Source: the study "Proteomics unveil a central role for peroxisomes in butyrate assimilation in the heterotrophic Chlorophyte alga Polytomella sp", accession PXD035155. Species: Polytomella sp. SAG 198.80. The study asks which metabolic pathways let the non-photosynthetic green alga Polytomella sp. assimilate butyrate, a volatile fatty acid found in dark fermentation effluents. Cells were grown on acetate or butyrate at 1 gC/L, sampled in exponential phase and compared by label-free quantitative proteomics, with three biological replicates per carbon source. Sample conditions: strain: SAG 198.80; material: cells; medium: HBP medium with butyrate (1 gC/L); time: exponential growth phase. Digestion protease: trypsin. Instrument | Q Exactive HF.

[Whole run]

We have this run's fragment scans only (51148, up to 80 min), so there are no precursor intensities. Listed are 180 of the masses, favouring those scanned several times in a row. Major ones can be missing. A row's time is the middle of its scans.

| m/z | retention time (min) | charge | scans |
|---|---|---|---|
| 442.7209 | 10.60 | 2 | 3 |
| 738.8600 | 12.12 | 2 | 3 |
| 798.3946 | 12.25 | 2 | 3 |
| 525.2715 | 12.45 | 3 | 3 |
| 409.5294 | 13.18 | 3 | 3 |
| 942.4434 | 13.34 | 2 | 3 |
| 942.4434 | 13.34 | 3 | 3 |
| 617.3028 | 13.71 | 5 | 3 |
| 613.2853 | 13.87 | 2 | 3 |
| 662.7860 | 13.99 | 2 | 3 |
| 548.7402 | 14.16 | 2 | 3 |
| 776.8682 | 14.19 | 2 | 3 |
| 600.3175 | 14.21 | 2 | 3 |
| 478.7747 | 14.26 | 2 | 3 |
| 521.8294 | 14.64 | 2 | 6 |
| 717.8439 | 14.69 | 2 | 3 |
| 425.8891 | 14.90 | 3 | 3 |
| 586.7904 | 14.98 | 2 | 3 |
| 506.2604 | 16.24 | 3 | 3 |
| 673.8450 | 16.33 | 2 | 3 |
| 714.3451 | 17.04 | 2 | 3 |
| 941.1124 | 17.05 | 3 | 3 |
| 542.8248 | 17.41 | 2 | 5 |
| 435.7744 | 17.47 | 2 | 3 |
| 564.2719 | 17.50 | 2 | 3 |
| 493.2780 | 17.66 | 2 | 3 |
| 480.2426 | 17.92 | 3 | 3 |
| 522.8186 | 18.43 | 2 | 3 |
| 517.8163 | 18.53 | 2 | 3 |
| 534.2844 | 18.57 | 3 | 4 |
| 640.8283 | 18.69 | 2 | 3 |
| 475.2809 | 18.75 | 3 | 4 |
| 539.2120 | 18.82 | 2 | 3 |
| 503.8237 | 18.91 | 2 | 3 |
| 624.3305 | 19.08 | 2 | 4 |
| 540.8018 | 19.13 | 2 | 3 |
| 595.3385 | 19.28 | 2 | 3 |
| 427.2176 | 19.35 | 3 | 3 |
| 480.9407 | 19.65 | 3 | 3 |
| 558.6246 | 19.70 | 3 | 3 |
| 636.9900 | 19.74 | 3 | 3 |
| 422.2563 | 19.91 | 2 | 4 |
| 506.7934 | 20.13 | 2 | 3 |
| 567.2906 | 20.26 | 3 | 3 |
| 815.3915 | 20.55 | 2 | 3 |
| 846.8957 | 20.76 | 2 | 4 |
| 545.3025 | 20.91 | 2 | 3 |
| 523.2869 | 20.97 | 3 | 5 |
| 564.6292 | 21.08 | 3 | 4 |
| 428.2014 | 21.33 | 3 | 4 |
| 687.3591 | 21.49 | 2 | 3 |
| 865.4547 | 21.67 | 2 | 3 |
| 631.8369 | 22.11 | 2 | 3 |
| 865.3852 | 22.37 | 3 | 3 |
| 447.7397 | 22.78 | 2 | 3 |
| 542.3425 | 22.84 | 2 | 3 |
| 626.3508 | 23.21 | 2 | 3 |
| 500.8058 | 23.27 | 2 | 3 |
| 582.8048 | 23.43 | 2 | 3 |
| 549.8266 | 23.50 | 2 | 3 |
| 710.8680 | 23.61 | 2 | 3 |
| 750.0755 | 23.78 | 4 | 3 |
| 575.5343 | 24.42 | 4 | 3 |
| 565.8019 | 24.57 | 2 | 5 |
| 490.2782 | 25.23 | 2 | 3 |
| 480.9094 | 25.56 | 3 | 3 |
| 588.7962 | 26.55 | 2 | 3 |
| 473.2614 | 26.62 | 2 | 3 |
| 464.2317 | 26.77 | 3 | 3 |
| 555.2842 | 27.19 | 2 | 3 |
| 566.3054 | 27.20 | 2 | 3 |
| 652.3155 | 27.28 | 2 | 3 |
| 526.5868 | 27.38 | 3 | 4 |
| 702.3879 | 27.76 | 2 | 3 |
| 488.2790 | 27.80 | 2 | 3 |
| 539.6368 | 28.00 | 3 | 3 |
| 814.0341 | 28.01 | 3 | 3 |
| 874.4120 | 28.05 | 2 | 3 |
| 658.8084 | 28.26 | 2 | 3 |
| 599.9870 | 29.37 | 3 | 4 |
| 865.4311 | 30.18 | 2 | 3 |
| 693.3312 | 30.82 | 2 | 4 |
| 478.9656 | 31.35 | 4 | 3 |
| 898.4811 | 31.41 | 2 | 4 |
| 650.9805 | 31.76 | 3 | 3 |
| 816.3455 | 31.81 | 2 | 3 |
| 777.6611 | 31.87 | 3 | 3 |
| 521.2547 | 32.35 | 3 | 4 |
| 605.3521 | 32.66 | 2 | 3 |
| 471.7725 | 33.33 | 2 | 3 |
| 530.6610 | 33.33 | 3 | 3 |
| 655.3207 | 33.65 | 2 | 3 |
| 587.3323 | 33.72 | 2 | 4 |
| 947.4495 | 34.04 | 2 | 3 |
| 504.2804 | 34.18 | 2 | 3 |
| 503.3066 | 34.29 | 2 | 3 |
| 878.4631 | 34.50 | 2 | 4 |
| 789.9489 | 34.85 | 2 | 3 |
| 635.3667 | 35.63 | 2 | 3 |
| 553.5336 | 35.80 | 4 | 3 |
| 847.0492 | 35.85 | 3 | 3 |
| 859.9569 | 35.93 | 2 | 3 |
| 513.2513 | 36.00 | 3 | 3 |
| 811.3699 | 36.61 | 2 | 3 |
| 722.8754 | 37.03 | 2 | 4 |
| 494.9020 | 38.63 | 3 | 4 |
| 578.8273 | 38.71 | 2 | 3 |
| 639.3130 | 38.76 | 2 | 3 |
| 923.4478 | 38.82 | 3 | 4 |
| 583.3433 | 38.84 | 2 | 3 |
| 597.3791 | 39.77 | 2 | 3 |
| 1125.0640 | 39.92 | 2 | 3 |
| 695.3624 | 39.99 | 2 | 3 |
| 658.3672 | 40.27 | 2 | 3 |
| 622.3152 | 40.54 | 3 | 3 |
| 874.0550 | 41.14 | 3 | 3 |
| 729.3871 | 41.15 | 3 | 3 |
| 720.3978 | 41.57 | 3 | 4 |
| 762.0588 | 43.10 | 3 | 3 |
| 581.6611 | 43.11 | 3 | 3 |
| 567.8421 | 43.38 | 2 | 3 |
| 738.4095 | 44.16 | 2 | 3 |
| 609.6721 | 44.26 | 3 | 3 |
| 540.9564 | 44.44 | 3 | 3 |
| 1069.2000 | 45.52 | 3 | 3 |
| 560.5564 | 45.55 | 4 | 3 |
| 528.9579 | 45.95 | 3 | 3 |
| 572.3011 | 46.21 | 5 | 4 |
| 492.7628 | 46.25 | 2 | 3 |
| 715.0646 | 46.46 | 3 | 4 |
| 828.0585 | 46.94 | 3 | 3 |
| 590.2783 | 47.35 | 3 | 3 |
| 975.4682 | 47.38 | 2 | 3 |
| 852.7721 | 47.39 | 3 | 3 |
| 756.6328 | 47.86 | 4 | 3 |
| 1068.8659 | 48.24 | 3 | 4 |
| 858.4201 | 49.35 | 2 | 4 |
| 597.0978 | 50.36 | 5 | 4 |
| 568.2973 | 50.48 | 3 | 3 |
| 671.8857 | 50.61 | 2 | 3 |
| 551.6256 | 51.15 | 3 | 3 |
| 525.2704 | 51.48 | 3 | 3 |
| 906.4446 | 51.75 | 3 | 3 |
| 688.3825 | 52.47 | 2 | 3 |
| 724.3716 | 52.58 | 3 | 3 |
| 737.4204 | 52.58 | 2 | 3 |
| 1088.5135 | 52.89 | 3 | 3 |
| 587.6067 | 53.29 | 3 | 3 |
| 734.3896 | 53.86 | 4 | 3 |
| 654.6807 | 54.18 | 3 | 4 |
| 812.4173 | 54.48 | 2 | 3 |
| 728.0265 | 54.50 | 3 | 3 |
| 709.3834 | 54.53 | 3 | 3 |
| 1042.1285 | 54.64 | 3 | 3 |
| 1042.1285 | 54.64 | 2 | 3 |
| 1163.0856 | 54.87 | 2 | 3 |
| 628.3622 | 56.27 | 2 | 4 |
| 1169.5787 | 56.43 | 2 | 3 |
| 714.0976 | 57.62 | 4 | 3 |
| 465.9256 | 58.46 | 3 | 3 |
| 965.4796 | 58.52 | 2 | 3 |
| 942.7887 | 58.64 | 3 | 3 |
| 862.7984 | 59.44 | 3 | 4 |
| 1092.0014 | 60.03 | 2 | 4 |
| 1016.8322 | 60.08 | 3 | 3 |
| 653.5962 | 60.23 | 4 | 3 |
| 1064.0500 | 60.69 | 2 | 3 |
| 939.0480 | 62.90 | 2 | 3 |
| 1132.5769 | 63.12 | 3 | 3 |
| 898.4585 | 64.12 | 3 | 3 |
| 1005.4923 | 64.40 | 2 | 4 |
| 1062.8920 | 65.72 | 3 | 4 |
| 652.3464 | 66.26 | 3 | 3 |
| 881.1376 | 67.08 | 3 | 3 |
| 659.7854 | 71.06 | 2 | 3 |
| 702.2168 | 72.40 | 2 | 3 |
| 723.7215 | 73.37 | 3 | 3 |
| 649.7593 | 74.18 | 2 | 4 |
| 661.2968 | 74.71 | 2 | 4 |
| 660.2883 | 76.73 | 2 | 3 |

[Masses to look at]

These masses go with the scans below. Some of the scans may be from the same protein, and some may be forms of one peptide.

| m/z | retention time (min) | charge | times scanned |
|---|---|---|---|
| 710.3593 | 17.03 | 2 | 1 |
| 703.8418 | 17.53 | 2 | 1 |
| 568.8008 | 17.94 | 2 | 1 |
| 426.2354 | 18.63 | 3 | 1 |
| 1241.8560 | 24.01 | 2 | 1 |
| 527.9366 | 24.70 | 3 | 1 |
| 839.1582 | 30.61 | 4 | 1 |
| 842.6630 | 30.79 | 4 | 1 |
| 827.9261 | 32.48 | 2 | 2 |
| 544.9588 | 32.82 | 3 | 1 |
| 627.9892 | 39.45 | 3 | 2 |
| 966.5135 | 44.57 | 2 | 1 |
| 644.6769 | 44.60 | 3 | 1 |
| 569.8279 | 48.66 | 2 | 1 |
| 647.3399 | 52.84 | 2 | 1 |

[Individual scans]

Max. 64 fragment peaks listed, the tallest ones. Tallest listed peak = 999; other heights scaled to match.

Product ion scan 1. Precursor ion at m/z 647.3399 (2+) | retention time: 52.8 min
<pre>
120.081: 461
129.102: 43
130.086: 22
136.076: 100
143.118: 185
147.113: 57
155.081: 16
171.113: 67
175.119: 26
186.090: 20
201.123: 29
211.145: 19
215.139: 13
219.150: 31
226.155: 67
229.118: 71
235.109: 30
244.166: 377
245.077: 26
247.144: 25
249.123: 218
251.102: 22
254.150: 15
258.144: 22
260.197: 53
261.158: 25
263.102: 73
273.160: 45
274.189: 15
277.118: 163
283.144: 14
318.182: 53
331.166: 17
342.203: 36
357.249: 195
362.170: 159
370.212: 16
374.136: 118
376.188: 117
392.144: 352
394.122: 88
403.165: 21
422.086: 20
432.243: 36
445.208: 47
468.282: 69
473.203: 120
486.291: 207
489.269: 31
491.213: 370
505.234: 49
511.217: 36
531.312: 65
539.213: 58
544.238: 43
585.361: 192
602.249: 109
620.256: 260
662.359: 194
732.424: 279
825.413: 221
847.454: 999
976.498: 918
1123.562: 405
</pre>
Peak annotations: 120.08 [imm. F], 129.10 [y1-H2O], 130.09 [y1-NH3], 143.12 [a2], 147.11 [y1], 171.11 [b2], 201.12 [int(VE-CO)], 211.15 [int(LP)], 219.15 [int(FV-CO)], 226.16 [y2-H2O], 229.12 [int(VE)], 235.11 [int(DF-CO)], 244.17 [y2], 245.08 [int(ED)], 247.14 [int(FV)], 249.12 [int(FE-CO)], 261.16 [int(LF)], 263.10 [int(DF)], 277.12 [int(FE)], 318.18 [b3], 342.20 [int(VEL)], 357.25 [y3], 362.17 [int(DFV)], 374.14 [int(FED-H2O)], 376.19 [int(FVE)], 392.14 [int(FED)], 468.28 [y4-H2O], 486.29 [y4], 489.27 [int(FVEL)], 491.21 [int(EDFV)], 539.21 [int(FEDF)], 544.24 [b5-H2O], 585.36 [y5], 732.42 [y6], 847.45 [y7], 976.50 [y8], 1123.56 [y9]
Match: GLFEDFVELPK, probability 99%
Protein: Uncharacterized protein (PPAR00522_LOCUS14434, A0A7S0YJM7, Polytomella parva)

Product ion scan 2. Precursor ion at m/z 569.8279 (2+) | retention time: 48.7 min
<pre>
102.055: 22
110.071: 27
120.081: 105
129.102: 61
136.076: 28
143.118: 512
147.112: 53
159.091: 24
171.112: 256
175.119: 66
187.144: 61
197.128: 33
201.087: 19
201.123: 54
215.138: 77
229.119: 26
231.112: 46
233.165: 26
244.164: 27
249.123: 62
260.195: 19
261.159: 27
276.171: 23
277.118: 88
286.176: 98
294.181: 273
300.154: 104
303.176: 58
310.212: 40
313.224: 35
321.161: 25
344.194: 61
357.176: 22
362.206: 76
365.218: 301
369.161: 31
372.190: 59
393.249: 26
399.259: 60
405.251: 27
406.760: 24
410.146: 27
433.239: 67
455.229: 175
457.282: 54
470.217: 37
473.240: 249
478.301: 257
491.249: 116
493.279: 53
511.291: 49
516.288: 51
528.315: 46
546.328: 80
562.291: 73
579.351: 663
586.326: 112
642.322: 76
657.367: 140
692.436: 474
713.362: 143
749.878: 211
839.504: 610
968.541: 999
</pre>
Peak annotations: 102.06 [imm. E], 120.08 [imm. F], 129.10 [y1-H2O], 143.12 [a2], 147.11 [y1], 171.11 [b2], 187.14 [int(IT-CO)], 197.13 [int(IT-H2O)], 201.12 [int(VE-CO)], 215.14 [int(IT)], 229.12 [int(VE)], 233.17 [int(FI-CO)], 249.12 [int(EF-CO)], 261.16 [int(FI)], 276.17 [y2-H2O], 277.12 [int(EF)], 286.18 [int(TLA)], 294.18 [y2], 300.15 [b3], 344.19 [int(FIT-H2O)], 362.21 [int(FIT)], 365.22 [y3], 399.26 [int(ITLA)], 478.30 [y4], 491.25 [int(EFIT)], 579.35 [y5], 692.44 [y6], 839.50 [y7], 968.54 [y8]
Match: AVEFITLAFK, probability 99%
Protein: Uncharacterized protein (PPAR00522_LOCUS14434, A0A7S0YJM7, Polytomella parva)

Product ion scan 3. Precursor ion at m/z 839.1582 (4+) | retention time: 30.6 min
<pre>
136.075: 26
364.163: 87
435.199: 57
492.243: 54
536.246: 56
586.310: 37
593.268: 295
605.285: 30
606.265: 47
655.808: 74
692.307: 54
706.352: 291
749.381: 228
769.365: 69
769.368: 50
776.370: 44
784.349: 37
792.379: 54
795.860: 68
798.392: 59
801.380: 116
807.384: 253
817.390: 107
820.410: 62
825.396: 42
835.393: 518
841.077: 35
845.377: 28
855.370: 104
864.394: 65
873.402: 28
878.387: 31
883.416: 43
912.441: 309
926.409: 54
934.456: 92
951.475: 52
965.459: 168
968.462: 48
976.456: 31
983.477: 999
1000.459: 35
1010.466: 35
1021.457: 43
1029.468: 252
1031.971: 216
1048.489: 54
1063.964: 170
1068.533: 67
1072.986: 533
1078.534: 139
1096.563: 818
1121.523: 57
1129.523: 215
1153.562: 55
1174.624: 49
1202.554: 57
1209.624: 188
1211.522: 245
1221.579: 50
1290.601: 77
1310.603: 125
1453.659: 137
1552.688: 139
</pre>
Peak annotations: 136.08 [imm. Y], 364.16 [y3], 435.20 [y4], 492.24 [b8(2+)], 536.25 [y5], 586.31 [b5], 593.27 [y6], 706.35 [y7], 749.38 [b6], 769.37 [b21(3+)], 795.86 [y15(2+)], 807.38 [b22(3+)], 817.39 [y8-H2O], 835.39 [y8], 864.39 [y16(2+)], 883.42 [b24(3+)], 912.44 [b7], 934.46 [y9], 965.46 [b8-H2O], 983.48 [b8], 1029.47 [y20(2+)], 1048.49 [y10], 1063.96 [y21-H2O(2+)], 1072.99 [y21(2+)], 1078.53 [b9-H2O], 1096.56 [b9], 1129.52 [y22(2+)], 1153.56 [b21(2+)], 1202.55 [y12-NH3], 1209.62 [b10], 1221.58 [y24(2+)], 1290.60 [y13], 1453.66 [y14]
Match: KSQIEYYALLSGSSVHHYAGNNVELGTAC[+57.0215]GK, probability 99%
Protein: Ribosomal protein eL8/eL30/eS12/Gadd45 domain-containing protein (PPAR00522_LOCUS7773, A0A7S0YE62, Polytomella parva)

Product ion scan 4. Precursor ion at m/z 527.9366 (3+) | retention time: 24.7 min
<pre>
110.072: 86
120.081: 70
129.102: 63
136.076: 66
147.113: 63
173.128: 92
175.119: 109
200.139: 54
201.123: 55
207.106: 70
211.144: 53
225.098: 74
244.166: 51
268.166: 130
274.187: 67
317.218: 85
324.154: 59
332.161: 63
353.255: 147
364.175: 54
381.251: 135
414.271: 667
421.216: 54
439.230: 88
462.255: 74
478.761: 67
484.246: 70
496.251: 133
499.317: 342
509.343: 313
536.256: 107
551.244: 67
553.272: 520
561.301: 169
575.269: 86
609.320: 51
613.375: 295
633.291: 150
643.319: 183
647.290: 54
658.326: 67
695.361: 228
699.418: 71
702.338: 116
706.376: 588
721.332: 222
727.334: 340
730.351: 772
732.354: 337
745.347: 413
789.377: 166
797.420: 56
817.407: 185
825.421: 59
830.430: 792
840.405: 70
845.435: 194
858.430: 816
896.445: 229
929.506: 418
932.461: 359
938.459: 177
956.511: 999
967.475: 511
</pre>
Peak annotations: 110.07 [imm. H], 120.08 [imm. F], 129.10 [y1-H2O], 147.11 [y1], 225.10 [b2], 324.15 [int(PPE)], 332.16 [int(PFS)], 421.22 [b4-H2O], 439.23 [b4], 462.26 [y4], 553.27 [b5], 609.32 [y5], 706.38 [y6], 730.35 [b7-NH3], 817.41 [y7-H2O]
Match: HSTLNPPEPFSIDK, probability 99%
Protein: Uncharacterized protein (PPAR00522_LOCUS14434, A0A7S0YJM7, Polytomella parva)

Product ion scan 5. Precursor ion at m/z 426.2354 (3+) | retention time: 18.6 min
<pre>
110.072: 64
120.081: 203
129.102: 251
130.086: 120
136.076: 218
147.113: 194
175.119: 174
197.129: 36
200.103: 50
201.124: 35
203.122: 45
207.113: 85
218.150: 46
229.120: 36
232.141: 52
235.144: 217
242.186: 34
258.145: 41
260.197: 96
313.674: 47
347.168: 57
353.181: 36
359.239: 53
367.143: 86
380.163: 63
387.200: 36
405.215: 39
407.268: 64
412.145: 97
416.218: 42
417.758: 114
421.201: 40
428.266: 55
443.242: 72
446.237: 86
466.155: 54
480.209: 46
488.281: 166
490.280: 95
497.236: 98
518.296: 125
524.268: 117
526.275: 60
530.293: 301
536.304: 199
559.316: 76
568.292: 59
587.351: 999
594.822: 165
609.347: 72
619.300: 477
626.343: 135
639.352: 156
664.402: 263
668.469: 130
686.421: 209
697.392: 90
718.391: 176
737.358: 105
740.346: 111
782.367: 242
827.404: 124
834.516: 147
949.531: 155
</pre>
Peak annotations: 120.08 [imm. F], 129.10 [y1-H2O], 130.09 [y1-NH3], 147.11 [y1], 200.10 [b2], 242.19 [y2-H2O], 260.20 [y2], 387.20 [int(KEF-H2O)], 405.22 [int(KEF)], 407.27 [y3], 417.76 [y7(2+)], 518.30 [y4-H2O], 530.29 [y9-H2O(2+)], 536.30 [y4], 594.82 [y10-NH3(2+)], 664.40 [y5], 834.52 [y7], 949.53 [y8]
Match: AQQDGIKEFIK, probability 99%
Protein: Uncharacterized protein (PPAR00522_LOCUS14434, A0A7S0YJM7, Polytomella parva)

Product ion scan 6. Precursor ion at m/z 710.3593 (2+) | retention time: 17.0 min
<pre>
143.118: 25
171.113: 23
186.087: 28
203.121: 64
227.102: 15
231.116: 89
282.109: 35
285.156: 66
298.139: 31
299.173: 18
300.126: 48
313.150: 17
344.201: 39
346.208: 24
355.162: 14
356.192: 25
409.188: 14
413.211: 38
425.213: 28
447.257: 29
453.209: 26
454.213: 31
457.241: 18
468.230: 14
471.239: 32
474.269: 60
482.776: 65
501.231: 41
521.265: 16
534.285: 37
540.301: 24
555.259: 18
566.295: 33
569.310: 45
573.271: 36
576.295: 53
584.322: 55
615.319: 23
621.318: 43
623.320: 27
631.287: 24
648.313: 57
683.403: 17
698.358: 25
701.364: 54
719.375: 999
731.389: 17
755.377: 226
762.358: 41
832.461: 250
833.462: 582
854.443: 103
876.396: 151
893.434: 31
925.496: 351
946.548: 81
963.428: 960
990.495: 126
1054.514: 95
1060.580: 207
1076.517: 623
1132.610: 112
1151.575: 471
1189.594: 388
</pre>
Peak annotations: 203.12 [a2], 231.12 [b2], 344.20 [b3], 457.24 [y4-NH3], 474.27 [y4], 631.29 [y5-NH3], 648.31 [y5], 755.38 [b7-NH3], 762.36 [y6], 876.40 [y7], 963.43 [y8], 1076.52 [y9], 1189.59 [y10]
Match: MVIISNNC[+71.0371]PTTR, probability 90%
Protein: Ribosomal protein eL8/eL30/eS12/Gadd45 domain-containing protein (PPAR00522_LOCUS7773, A0A7S0YE62, Polytomella parva)

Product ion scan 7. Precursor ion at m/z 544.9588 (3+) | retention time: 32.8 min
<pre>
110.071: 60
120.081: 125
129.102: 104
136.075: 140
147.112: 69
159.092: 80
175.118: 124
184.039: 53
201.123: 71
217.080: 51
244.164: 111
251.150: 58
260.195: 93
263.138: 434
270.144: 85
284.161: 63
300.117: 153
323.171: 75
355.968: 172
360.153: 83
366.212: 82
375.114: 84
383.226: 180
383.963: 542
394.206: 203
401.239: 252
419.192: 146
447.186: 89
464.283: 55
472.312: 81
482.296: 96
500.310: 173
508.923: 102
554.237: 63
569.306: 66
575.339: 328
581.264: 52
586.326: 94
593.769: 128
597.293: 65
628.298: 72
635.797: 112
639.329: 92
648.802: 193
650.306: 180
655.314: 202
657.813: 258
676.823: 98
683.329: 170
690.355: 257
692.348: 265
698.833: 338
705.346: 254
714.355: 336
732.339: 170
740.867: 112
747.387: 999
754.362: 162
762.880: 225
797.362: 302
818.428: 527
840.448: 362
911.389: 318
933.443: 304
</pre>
Peak annotations: 129.10 [y1-H2O], 147.11 [y1], 260.20 [y2], 270.14 [b3-H2O], 375.11 [int(GDSD)], 383.23 [b4-H2O], 401.24 [b4], 472.31 [a5], 482.30 [b5-H2O], 500.31 [b5], 575.34 [y5], 690.36 [y6], 747.39 [y7], 818.43 [y8], 933.44 [y9]
Match: VSTLVVTDAGDSDILK, probability 99%
Protein: Ribosomal protein eL8/eL30/eS12/Gadd45 domain-containing protein (PPAR00522_LOCUS7773, A0A7S0YE62, Polytomella parva)

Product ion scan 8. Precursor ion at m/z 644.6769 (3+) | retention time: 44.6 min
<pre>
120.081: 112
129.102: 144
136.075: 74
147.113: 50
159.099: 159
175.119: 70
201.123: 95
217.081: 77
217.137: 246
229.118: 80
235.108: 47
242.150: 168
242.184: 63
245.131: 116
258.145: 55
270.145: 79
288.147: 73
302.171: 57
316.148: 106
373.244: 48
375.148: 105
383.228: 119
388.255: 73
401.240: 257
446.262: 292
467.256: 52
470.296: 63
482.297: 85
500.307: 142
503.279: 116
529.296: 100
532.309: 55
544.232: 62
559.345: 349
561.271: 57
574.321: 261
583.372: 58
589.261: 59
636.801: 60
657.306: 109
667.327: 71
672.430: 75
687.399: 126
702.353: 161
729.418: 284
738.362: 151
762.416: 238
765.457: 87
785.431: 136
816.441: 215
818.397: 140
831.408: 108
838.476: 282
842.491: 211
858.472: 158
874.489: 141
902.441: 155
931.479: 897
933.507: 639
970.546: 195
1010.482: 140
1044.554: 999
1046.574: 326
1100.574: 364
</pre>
Relative to scan 7, this peptide measures about 299.15 Da heavier. The peaks in common include scan 7's b4 and b5. Moved by the same mass: that scan's y1 to 446.26 (y4 here), y2 to 559.35 (y5 here), y5 to 874.49 (y8 here).
Peak annotations: 270.15 [b3-H2O], 373.24 [a4], 383.23 [b4-H2O], 401.24 [b4], 446.26 [y4], 482.30 [b5-H2O], 500.31 [b5], 559.35 [y5], 667.33 [y13(2+)], 672.43 [y6], 874.49 [y8]
Match: VSTLVVTDAGDSDILKLDA, probability 90%
Protein: Ribosomal protein eL8/eL30/eS12/Gadd45 domain-containing protein (PPAR00522_LOCUS7773, A0A7S0YE62, Polytomella parva)

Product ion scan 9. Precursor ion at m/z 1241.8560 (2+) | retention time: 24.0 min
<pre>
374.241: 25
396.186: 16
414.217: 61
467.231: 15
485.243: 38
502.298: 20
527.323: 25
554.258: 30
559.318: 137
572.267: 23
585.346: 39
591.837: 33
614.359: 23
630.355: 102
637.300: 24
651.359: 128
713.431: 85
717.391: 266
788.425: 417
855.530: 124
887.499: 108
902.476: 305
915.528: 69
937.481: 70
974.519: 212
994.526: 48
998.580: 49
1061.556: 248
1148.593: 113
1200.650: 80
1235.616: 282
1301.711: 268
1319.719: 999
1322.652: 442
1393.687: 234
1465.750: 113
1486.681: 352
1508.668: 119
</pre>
Peak annotations: no assignments
Match: no peptide assigned

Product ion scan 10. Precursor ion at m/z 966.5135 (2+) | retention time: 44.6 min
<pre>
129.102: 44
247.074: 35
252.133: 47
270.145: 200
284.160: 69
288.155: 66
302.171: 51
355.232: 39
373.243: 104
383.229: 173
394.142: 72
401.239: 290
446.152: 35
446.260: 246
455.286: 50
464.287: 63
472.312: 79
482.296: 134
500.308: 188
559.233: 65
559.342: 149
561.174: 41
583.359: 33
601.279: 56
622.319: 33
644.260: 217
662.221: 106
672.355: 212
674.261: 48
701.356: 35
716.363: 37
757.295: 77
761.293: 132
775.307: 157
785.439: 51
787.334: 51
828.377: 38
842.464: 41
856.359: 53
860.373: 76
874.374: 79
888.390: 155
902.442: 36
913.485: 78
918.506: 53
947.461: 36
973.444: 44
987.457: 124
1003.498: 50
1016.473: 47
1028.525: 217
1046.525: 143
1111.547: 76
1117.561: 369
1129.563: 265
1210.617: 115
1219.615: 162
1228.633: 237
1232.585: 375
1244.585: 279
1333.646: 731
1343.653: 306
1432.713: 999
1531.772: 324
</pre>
Same neutral mass as scan 8, at another charge and at about the same time. Recurring here: that scan's b4, b5, y4 and y5.
Peak annotations: 270.15 [b3-H2O], 284.16 [int(STL-H2O)], 288.16 [b3], 302.17 [int(STL)], 373.24 [a4], 383.23 [b4-H2O], 401.24 [b4], 446.26 [y4], 472.31 [a5], 482.30 [b5-H2O], 500.31 [b5], 559.34 [y5], 913.49 [b18-NH3(2+)], 1028.53 [y10-H2O], 1046.53 [y10], 1117.56 [y11], 1232.59 [y12], 1333.65 [y13], 1432.71 [y14], 1531.77 [y15]
Match: VSTLVVTDAGDSDILKLDA, probability 99%
Protein: Ribosomal protein eL8/eL30/eS12/Gadd45 domain-containing protein (PPAR00522_LOCUS7773, A0A7S0YE62, Polytomella parva)

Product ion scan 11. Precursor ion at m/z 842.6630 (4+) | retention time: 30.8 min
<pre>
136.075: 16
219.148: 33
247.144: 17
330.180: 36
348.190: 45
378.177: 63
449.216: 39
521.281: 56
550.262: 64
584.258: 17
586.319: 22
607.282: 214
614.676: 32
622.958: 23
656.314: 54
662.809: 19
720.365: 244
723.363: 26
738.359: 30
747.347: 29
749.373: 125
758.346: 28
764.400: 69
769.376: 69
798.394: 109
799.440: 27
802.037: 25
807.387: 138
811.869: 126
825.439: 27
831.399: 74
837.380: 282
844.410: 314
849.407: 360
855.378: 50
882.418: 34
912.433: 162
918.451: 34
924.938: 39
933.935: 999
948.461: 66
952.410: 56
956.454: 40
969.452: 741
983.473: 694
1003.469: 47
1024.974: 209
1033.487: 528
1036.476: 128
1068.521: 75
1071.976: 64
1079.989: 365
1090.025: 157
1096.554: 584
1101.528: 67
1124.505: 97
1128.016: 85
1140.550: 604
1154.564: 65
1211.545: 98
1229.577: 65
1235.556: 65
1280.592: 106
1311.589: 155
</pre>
Compared with scan 3, this peptide measures about 14.02 Da heavier. Recurring here: that scan's b5, b6, b7, b8, b9, b21(3+) and b22(3+). Moved by the same mass: scan 3's y3 to 378.18, y4 to 449.22, y5 to 550.26, y6 to 607.28, y7 to 720.37.
Peak annotations: 136.08 [imm. Y], 348.19 [int(YAL)], 378.18 [y3], 449.22 [y4], 550.26 [y5], 586.32 [b5], 607.28 [y6], 720.37 [y7], 749.37 [b6], 769.38 [b21(3+)], 807.39 [b22(3+)], 831.40 [y8-H2O], 849.41 [y8], 912.43 [b7], 948.46 [y9], 983.47 [b8], 1036.48 [y20(2+)], 1079.99 [y21(2+)], 1096.55 [b9], 1128.02 [y22-NH3(2+)]
Match: KSQIEYYALLSGSSVHHYAGNNVELGTAC[+71.0371]GK, probability 70% or anything else, probability 30%
Protein: Ribosomal protein eL8/eL30/eS12/Gadd45 domain-containing protein (PPAR00522_LOCUS7773, A0A7S0YE62, Polytomella parva), if the peptide is right

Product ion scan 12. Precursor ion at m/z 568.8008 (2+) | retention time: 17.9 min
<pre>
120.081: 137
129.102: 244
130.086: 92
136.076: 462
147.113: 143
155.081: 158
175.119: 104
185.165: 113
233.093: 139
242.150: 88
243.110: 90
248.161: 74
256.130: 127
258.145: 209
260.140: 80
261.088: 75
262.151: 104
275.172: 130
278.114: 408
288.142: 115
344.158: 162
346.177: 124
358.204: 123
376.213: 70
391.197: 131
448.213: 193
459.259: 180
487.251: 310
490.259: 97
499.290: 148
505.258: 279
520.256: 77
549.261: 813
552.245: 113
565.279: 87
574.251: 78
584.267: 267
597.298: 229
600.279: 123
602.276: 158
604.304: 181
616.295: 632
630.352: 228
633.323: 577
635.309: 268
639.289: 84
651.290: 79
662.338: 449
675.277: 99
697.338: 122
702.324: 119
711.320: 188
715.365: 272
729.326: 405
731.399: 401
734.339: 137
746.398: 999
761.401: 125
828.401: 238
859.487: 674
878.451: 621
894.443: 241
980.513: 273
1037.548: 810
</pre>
Peak annotations: 129.10 [y1-H2O], 130.09 [y1-NH3], 136.08 [imm. Y], 147.11 [y1], 248.16 [y2], 261.09 [b2-NH3], 278.11 [b2], 358.20 [y3-H2O], 376.21 [y3], 391.20 [b3], 487.25 [b4-NH3], 505.26 [y4], 616.30 [y5-NH3], 633.32 [y5], 746.40 [y6], 859.49 [y7]
Match: YNLLQEQTK, probability 99%
Protein: Uncharacterized protein (PPAR00522_LOCUS14434, A0A7S0YJM7, Polytomella parva)
Probably mixed in: ETQKDIYYITGESR, charge 3, m/z 568.28; its peaks: 175.12 [y1], 262.15 [y2], 448.21 [y4], 549.26 [y5], 602.28 [b5], 715.37 [b6]

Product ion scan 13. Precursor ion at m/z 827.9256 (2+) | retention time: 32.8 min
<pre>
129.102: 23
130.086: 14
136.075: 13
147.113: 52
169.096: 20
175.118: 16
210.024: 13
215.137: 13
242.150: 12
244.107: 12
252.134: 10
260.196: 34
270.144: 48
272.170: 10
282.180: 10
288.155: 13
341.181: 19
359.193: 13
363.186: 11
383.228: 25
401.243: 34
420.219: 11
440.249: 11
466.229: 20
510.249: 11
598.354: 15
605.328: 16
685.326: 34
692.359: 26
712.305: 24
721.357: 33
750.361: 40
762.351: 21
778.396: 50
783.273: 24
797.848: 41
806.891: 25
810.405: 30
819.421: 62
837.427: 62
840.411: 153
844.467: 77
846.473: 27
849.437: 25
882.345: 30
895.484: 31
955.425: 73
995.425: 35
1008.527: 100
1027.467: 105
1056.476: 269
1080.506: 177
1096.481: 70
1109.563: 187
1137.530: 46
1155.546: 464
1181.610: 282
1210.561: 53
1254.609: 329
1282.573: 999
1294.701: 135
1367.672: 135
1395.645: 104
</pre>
Relative to scan 7, the neutral mass is about 21.98 Da heavier. Shared peaks include scan 7's b4, y1 and y2. Shifted by that mass: that scan's y8 to 840.41, y9 to 955.43.
Peak annotations: 129.10 [y1-H2O], 130.09 [y1-NH3], 147.11 [y1], 169.10 [b2-H2O], 215.14 [int(TL)], 260.20 [y2], 270.14 [b3-H2O], 288.16 [b3], 383.23 [b4-H2O], 401.24 [b4], 778.40 [y15(2+)], 819.42 [precursor-NH3(2+)], 840.41 [y8], 955.43 [y9], 1056.48 [y10], 1080.51 [b11], 1137.53 [y11-H2O], 1155.55 [y11], 1254.61 [y12], 1282.57 [b13], 1395.65 [b14]
Match: VSTLVVTDAGDSDILK + a sodium ion in place of a proton (+21.982 Da) (site open), probability 90%
Protein: Ribosomal protein eL8/eL30/eS12/Gadd45 domain-containing protein (PPAR00522_LOCUS7773, A0A7S0YE62, Polytomella parva)

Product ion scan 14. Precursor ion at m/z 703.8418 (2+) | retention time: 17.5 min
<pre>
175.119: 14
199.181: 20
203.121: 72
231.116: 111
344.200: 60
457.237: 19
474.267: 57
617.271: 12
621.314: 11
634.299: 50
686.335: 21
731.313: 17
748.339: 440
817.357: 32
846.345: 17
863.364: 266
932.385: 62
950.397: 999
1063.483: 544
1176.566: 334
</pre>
Compared with scan 6, the neutral mass is about 13.03 Da lighter. Recurring here: that scan's b2, b3 and y4. Shifted by that mass: that scan's y7 to 863.36, y8 to 950.40, y9 to 1063.48, y10 to 1176.57.
Peak annotations: 175.12 [y1], 203.12 [a2], 231.12 [b2], 344.20 [b3], 457.24 [y4-NH3], 474.27 [y4], 617.27 [y5-NH3], 634.30 [y5], 731.31 [y6-NH3], 748.34 [y6], 846.35 [y7-NH3], 863.36 [y7], 932.39 [y8-H2O], 950.40 [y8], 1063.48 [y9], 1176.57 [y10]
Match: MVIISN[+0.9840]NC[+57.0215]PTTR, probability 98%
Protein: Ribosomal protein eL8/eL30/eS12/Gadd45 domain-containing protein (PPAR00522_LOCUS7773, A0A7S0YE62, Polytomella parva)

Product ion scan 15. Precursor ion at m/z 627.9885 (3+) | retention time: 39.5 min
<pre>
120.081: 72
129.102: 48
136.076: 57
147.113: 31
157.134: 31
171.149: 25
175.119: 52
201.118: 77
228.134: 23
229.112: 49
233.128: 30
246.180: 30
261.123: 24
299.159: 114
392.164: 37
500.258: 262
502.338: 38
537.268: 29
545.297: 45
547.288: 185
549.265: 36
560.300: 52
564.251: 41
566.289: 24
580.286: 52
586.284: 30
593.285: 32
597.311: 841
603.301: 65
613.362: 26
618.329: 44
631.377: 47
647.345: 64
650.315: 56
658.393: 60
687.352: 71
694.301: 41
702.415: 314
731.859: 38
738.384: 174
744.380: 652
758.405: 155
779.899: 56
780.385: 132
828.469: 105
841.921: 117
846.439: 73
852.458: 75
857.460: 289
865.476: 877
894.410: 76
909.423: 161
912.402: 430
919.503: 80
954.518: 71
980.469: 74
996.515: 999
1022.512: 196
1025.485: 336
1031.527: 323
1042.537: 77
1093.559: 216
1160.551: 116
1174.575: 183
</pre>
Peak annotations: 120.08 [imm. F], 136.08 [imm. Y], 175.12 [y1], 299.16 [y5(2+)], 500.26 [y4], 549.27 [b5], 580.29 [y5-NH3], 597.31 [y5], 650.32 [b6], 744.38 [y6], 857.46 [y7], 912.40 [b8], 1025.49 [b9]
Match: GKYEATFDIIFPPNNR, probability 99%
Protein: Uncharacterized protein (PPAR00522_LOCUS14434, A0A7S0YJM7, Polytomella parva)

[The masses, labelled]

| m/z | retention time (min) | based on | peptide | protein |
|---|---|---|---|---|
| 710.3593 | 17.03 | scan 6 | MVIISNNC[+71.0371]PTTR | Ribosomal protein eL8/eL30/eS12/Gadd45 domain-containing protein (A0A7S0YE62) |
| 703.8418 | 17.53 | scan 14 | MVIISN[+0.9840]NC[+57.0215]PTTR | Ribosomal protein eL8/eL30/eS12/Gadd45 domain-containing protein (A0A7S0YE62) |
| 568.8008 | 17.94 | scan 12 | YNLLQEQTK | Uncharacterized protein (A0A7S0YJM7) |
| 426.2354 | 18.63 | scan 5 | AQQDGIKEFIK | Uncharacterized protein (A0A7S0YJM7) |
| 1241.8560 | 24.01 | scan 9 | not assigned | - |
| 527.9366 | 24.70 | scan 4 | HSTLNPPEPFSIDK | Uncharacterized protein (A0A7S0YJM7) |
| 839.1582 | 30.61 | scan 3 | KSQIEYYALLSGSSVHHYAGNNVELGTAC[+57.0215]GK | Ribosomal protein eL8/eL30/eS12/Gadd45 domain-containing protein (A0A7S0YE62) |
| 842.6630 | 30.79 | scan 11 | KSQIEYYALLSGSSVHHYAGNNVELGTAC[+71.0371]GK (uncertain) | Ribosomal protein eL8/eL30/eS12/Gadd45 domain-containing protein (A0A7S0YE62), if the peptide is right |
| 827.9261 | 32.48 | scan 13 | VSTLVVTDAGDSDILK and a sodium ion in place of a proton (+21.982 Da), position not fixed by the fragments | Ribosomal protein eL8/eL30/eS12/Gadd45 domain-containing protein (A0A7S0YE62) |
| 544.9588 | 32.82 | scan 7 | VSTLVVTDAGDSDILK | Ribosomal protein eL8/eL30/eS12/Gadd45 domain-containing protein (A0A7S0YE62) |
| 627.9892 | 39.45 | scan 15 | GKYEATFDIIFPPNNR | Uncharacterized protein (A0A7S0YJM7) |
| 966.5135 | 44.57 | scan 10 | VSTLVVTDAGDSDILKLDA | Ribosomal protein eL8/eL30/eS12/Gadd45 domain-containing protein (A0A7S0YE62) |
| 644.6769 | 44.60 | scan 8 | VSTLVVTDAGDSDILKLDA | Ribosomal protein eL8/eL30/eS12/Gadd45 domain-containing protein (A0A7S0YE62) |
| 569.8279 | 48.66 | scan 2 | AVEFITLAFK | Uncharacterized protein (A0A7S0YJM7) |
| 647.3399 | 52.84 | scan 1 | GLFEDFVELPK | Uncharacterized protein (A0A7S0YJM7) |

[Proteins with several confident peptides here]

- Scans 1, 2, 4, 5, 12 and 15: 6 peptides of Uncharacterized protein (PPAR00522_LOCUS14434, A0A7S0YJM7, Polytomella parva). These scans cover residues 2-23, 28-51, 140-148 and 187-202 of its 207 residues.
- Scans 3, 6, 7, 8, 10, 13 and 14: 4 peptides of Ribosomal protein eL8/eL30/eS12/Gadd45 domain-containing protein (PPAR00522_LOCUS7773, A0A7S0YE62, Polytomella parva). These scans cover residues 45-87 and 91-109 of its 109 residues. Scan 11 may belong here too.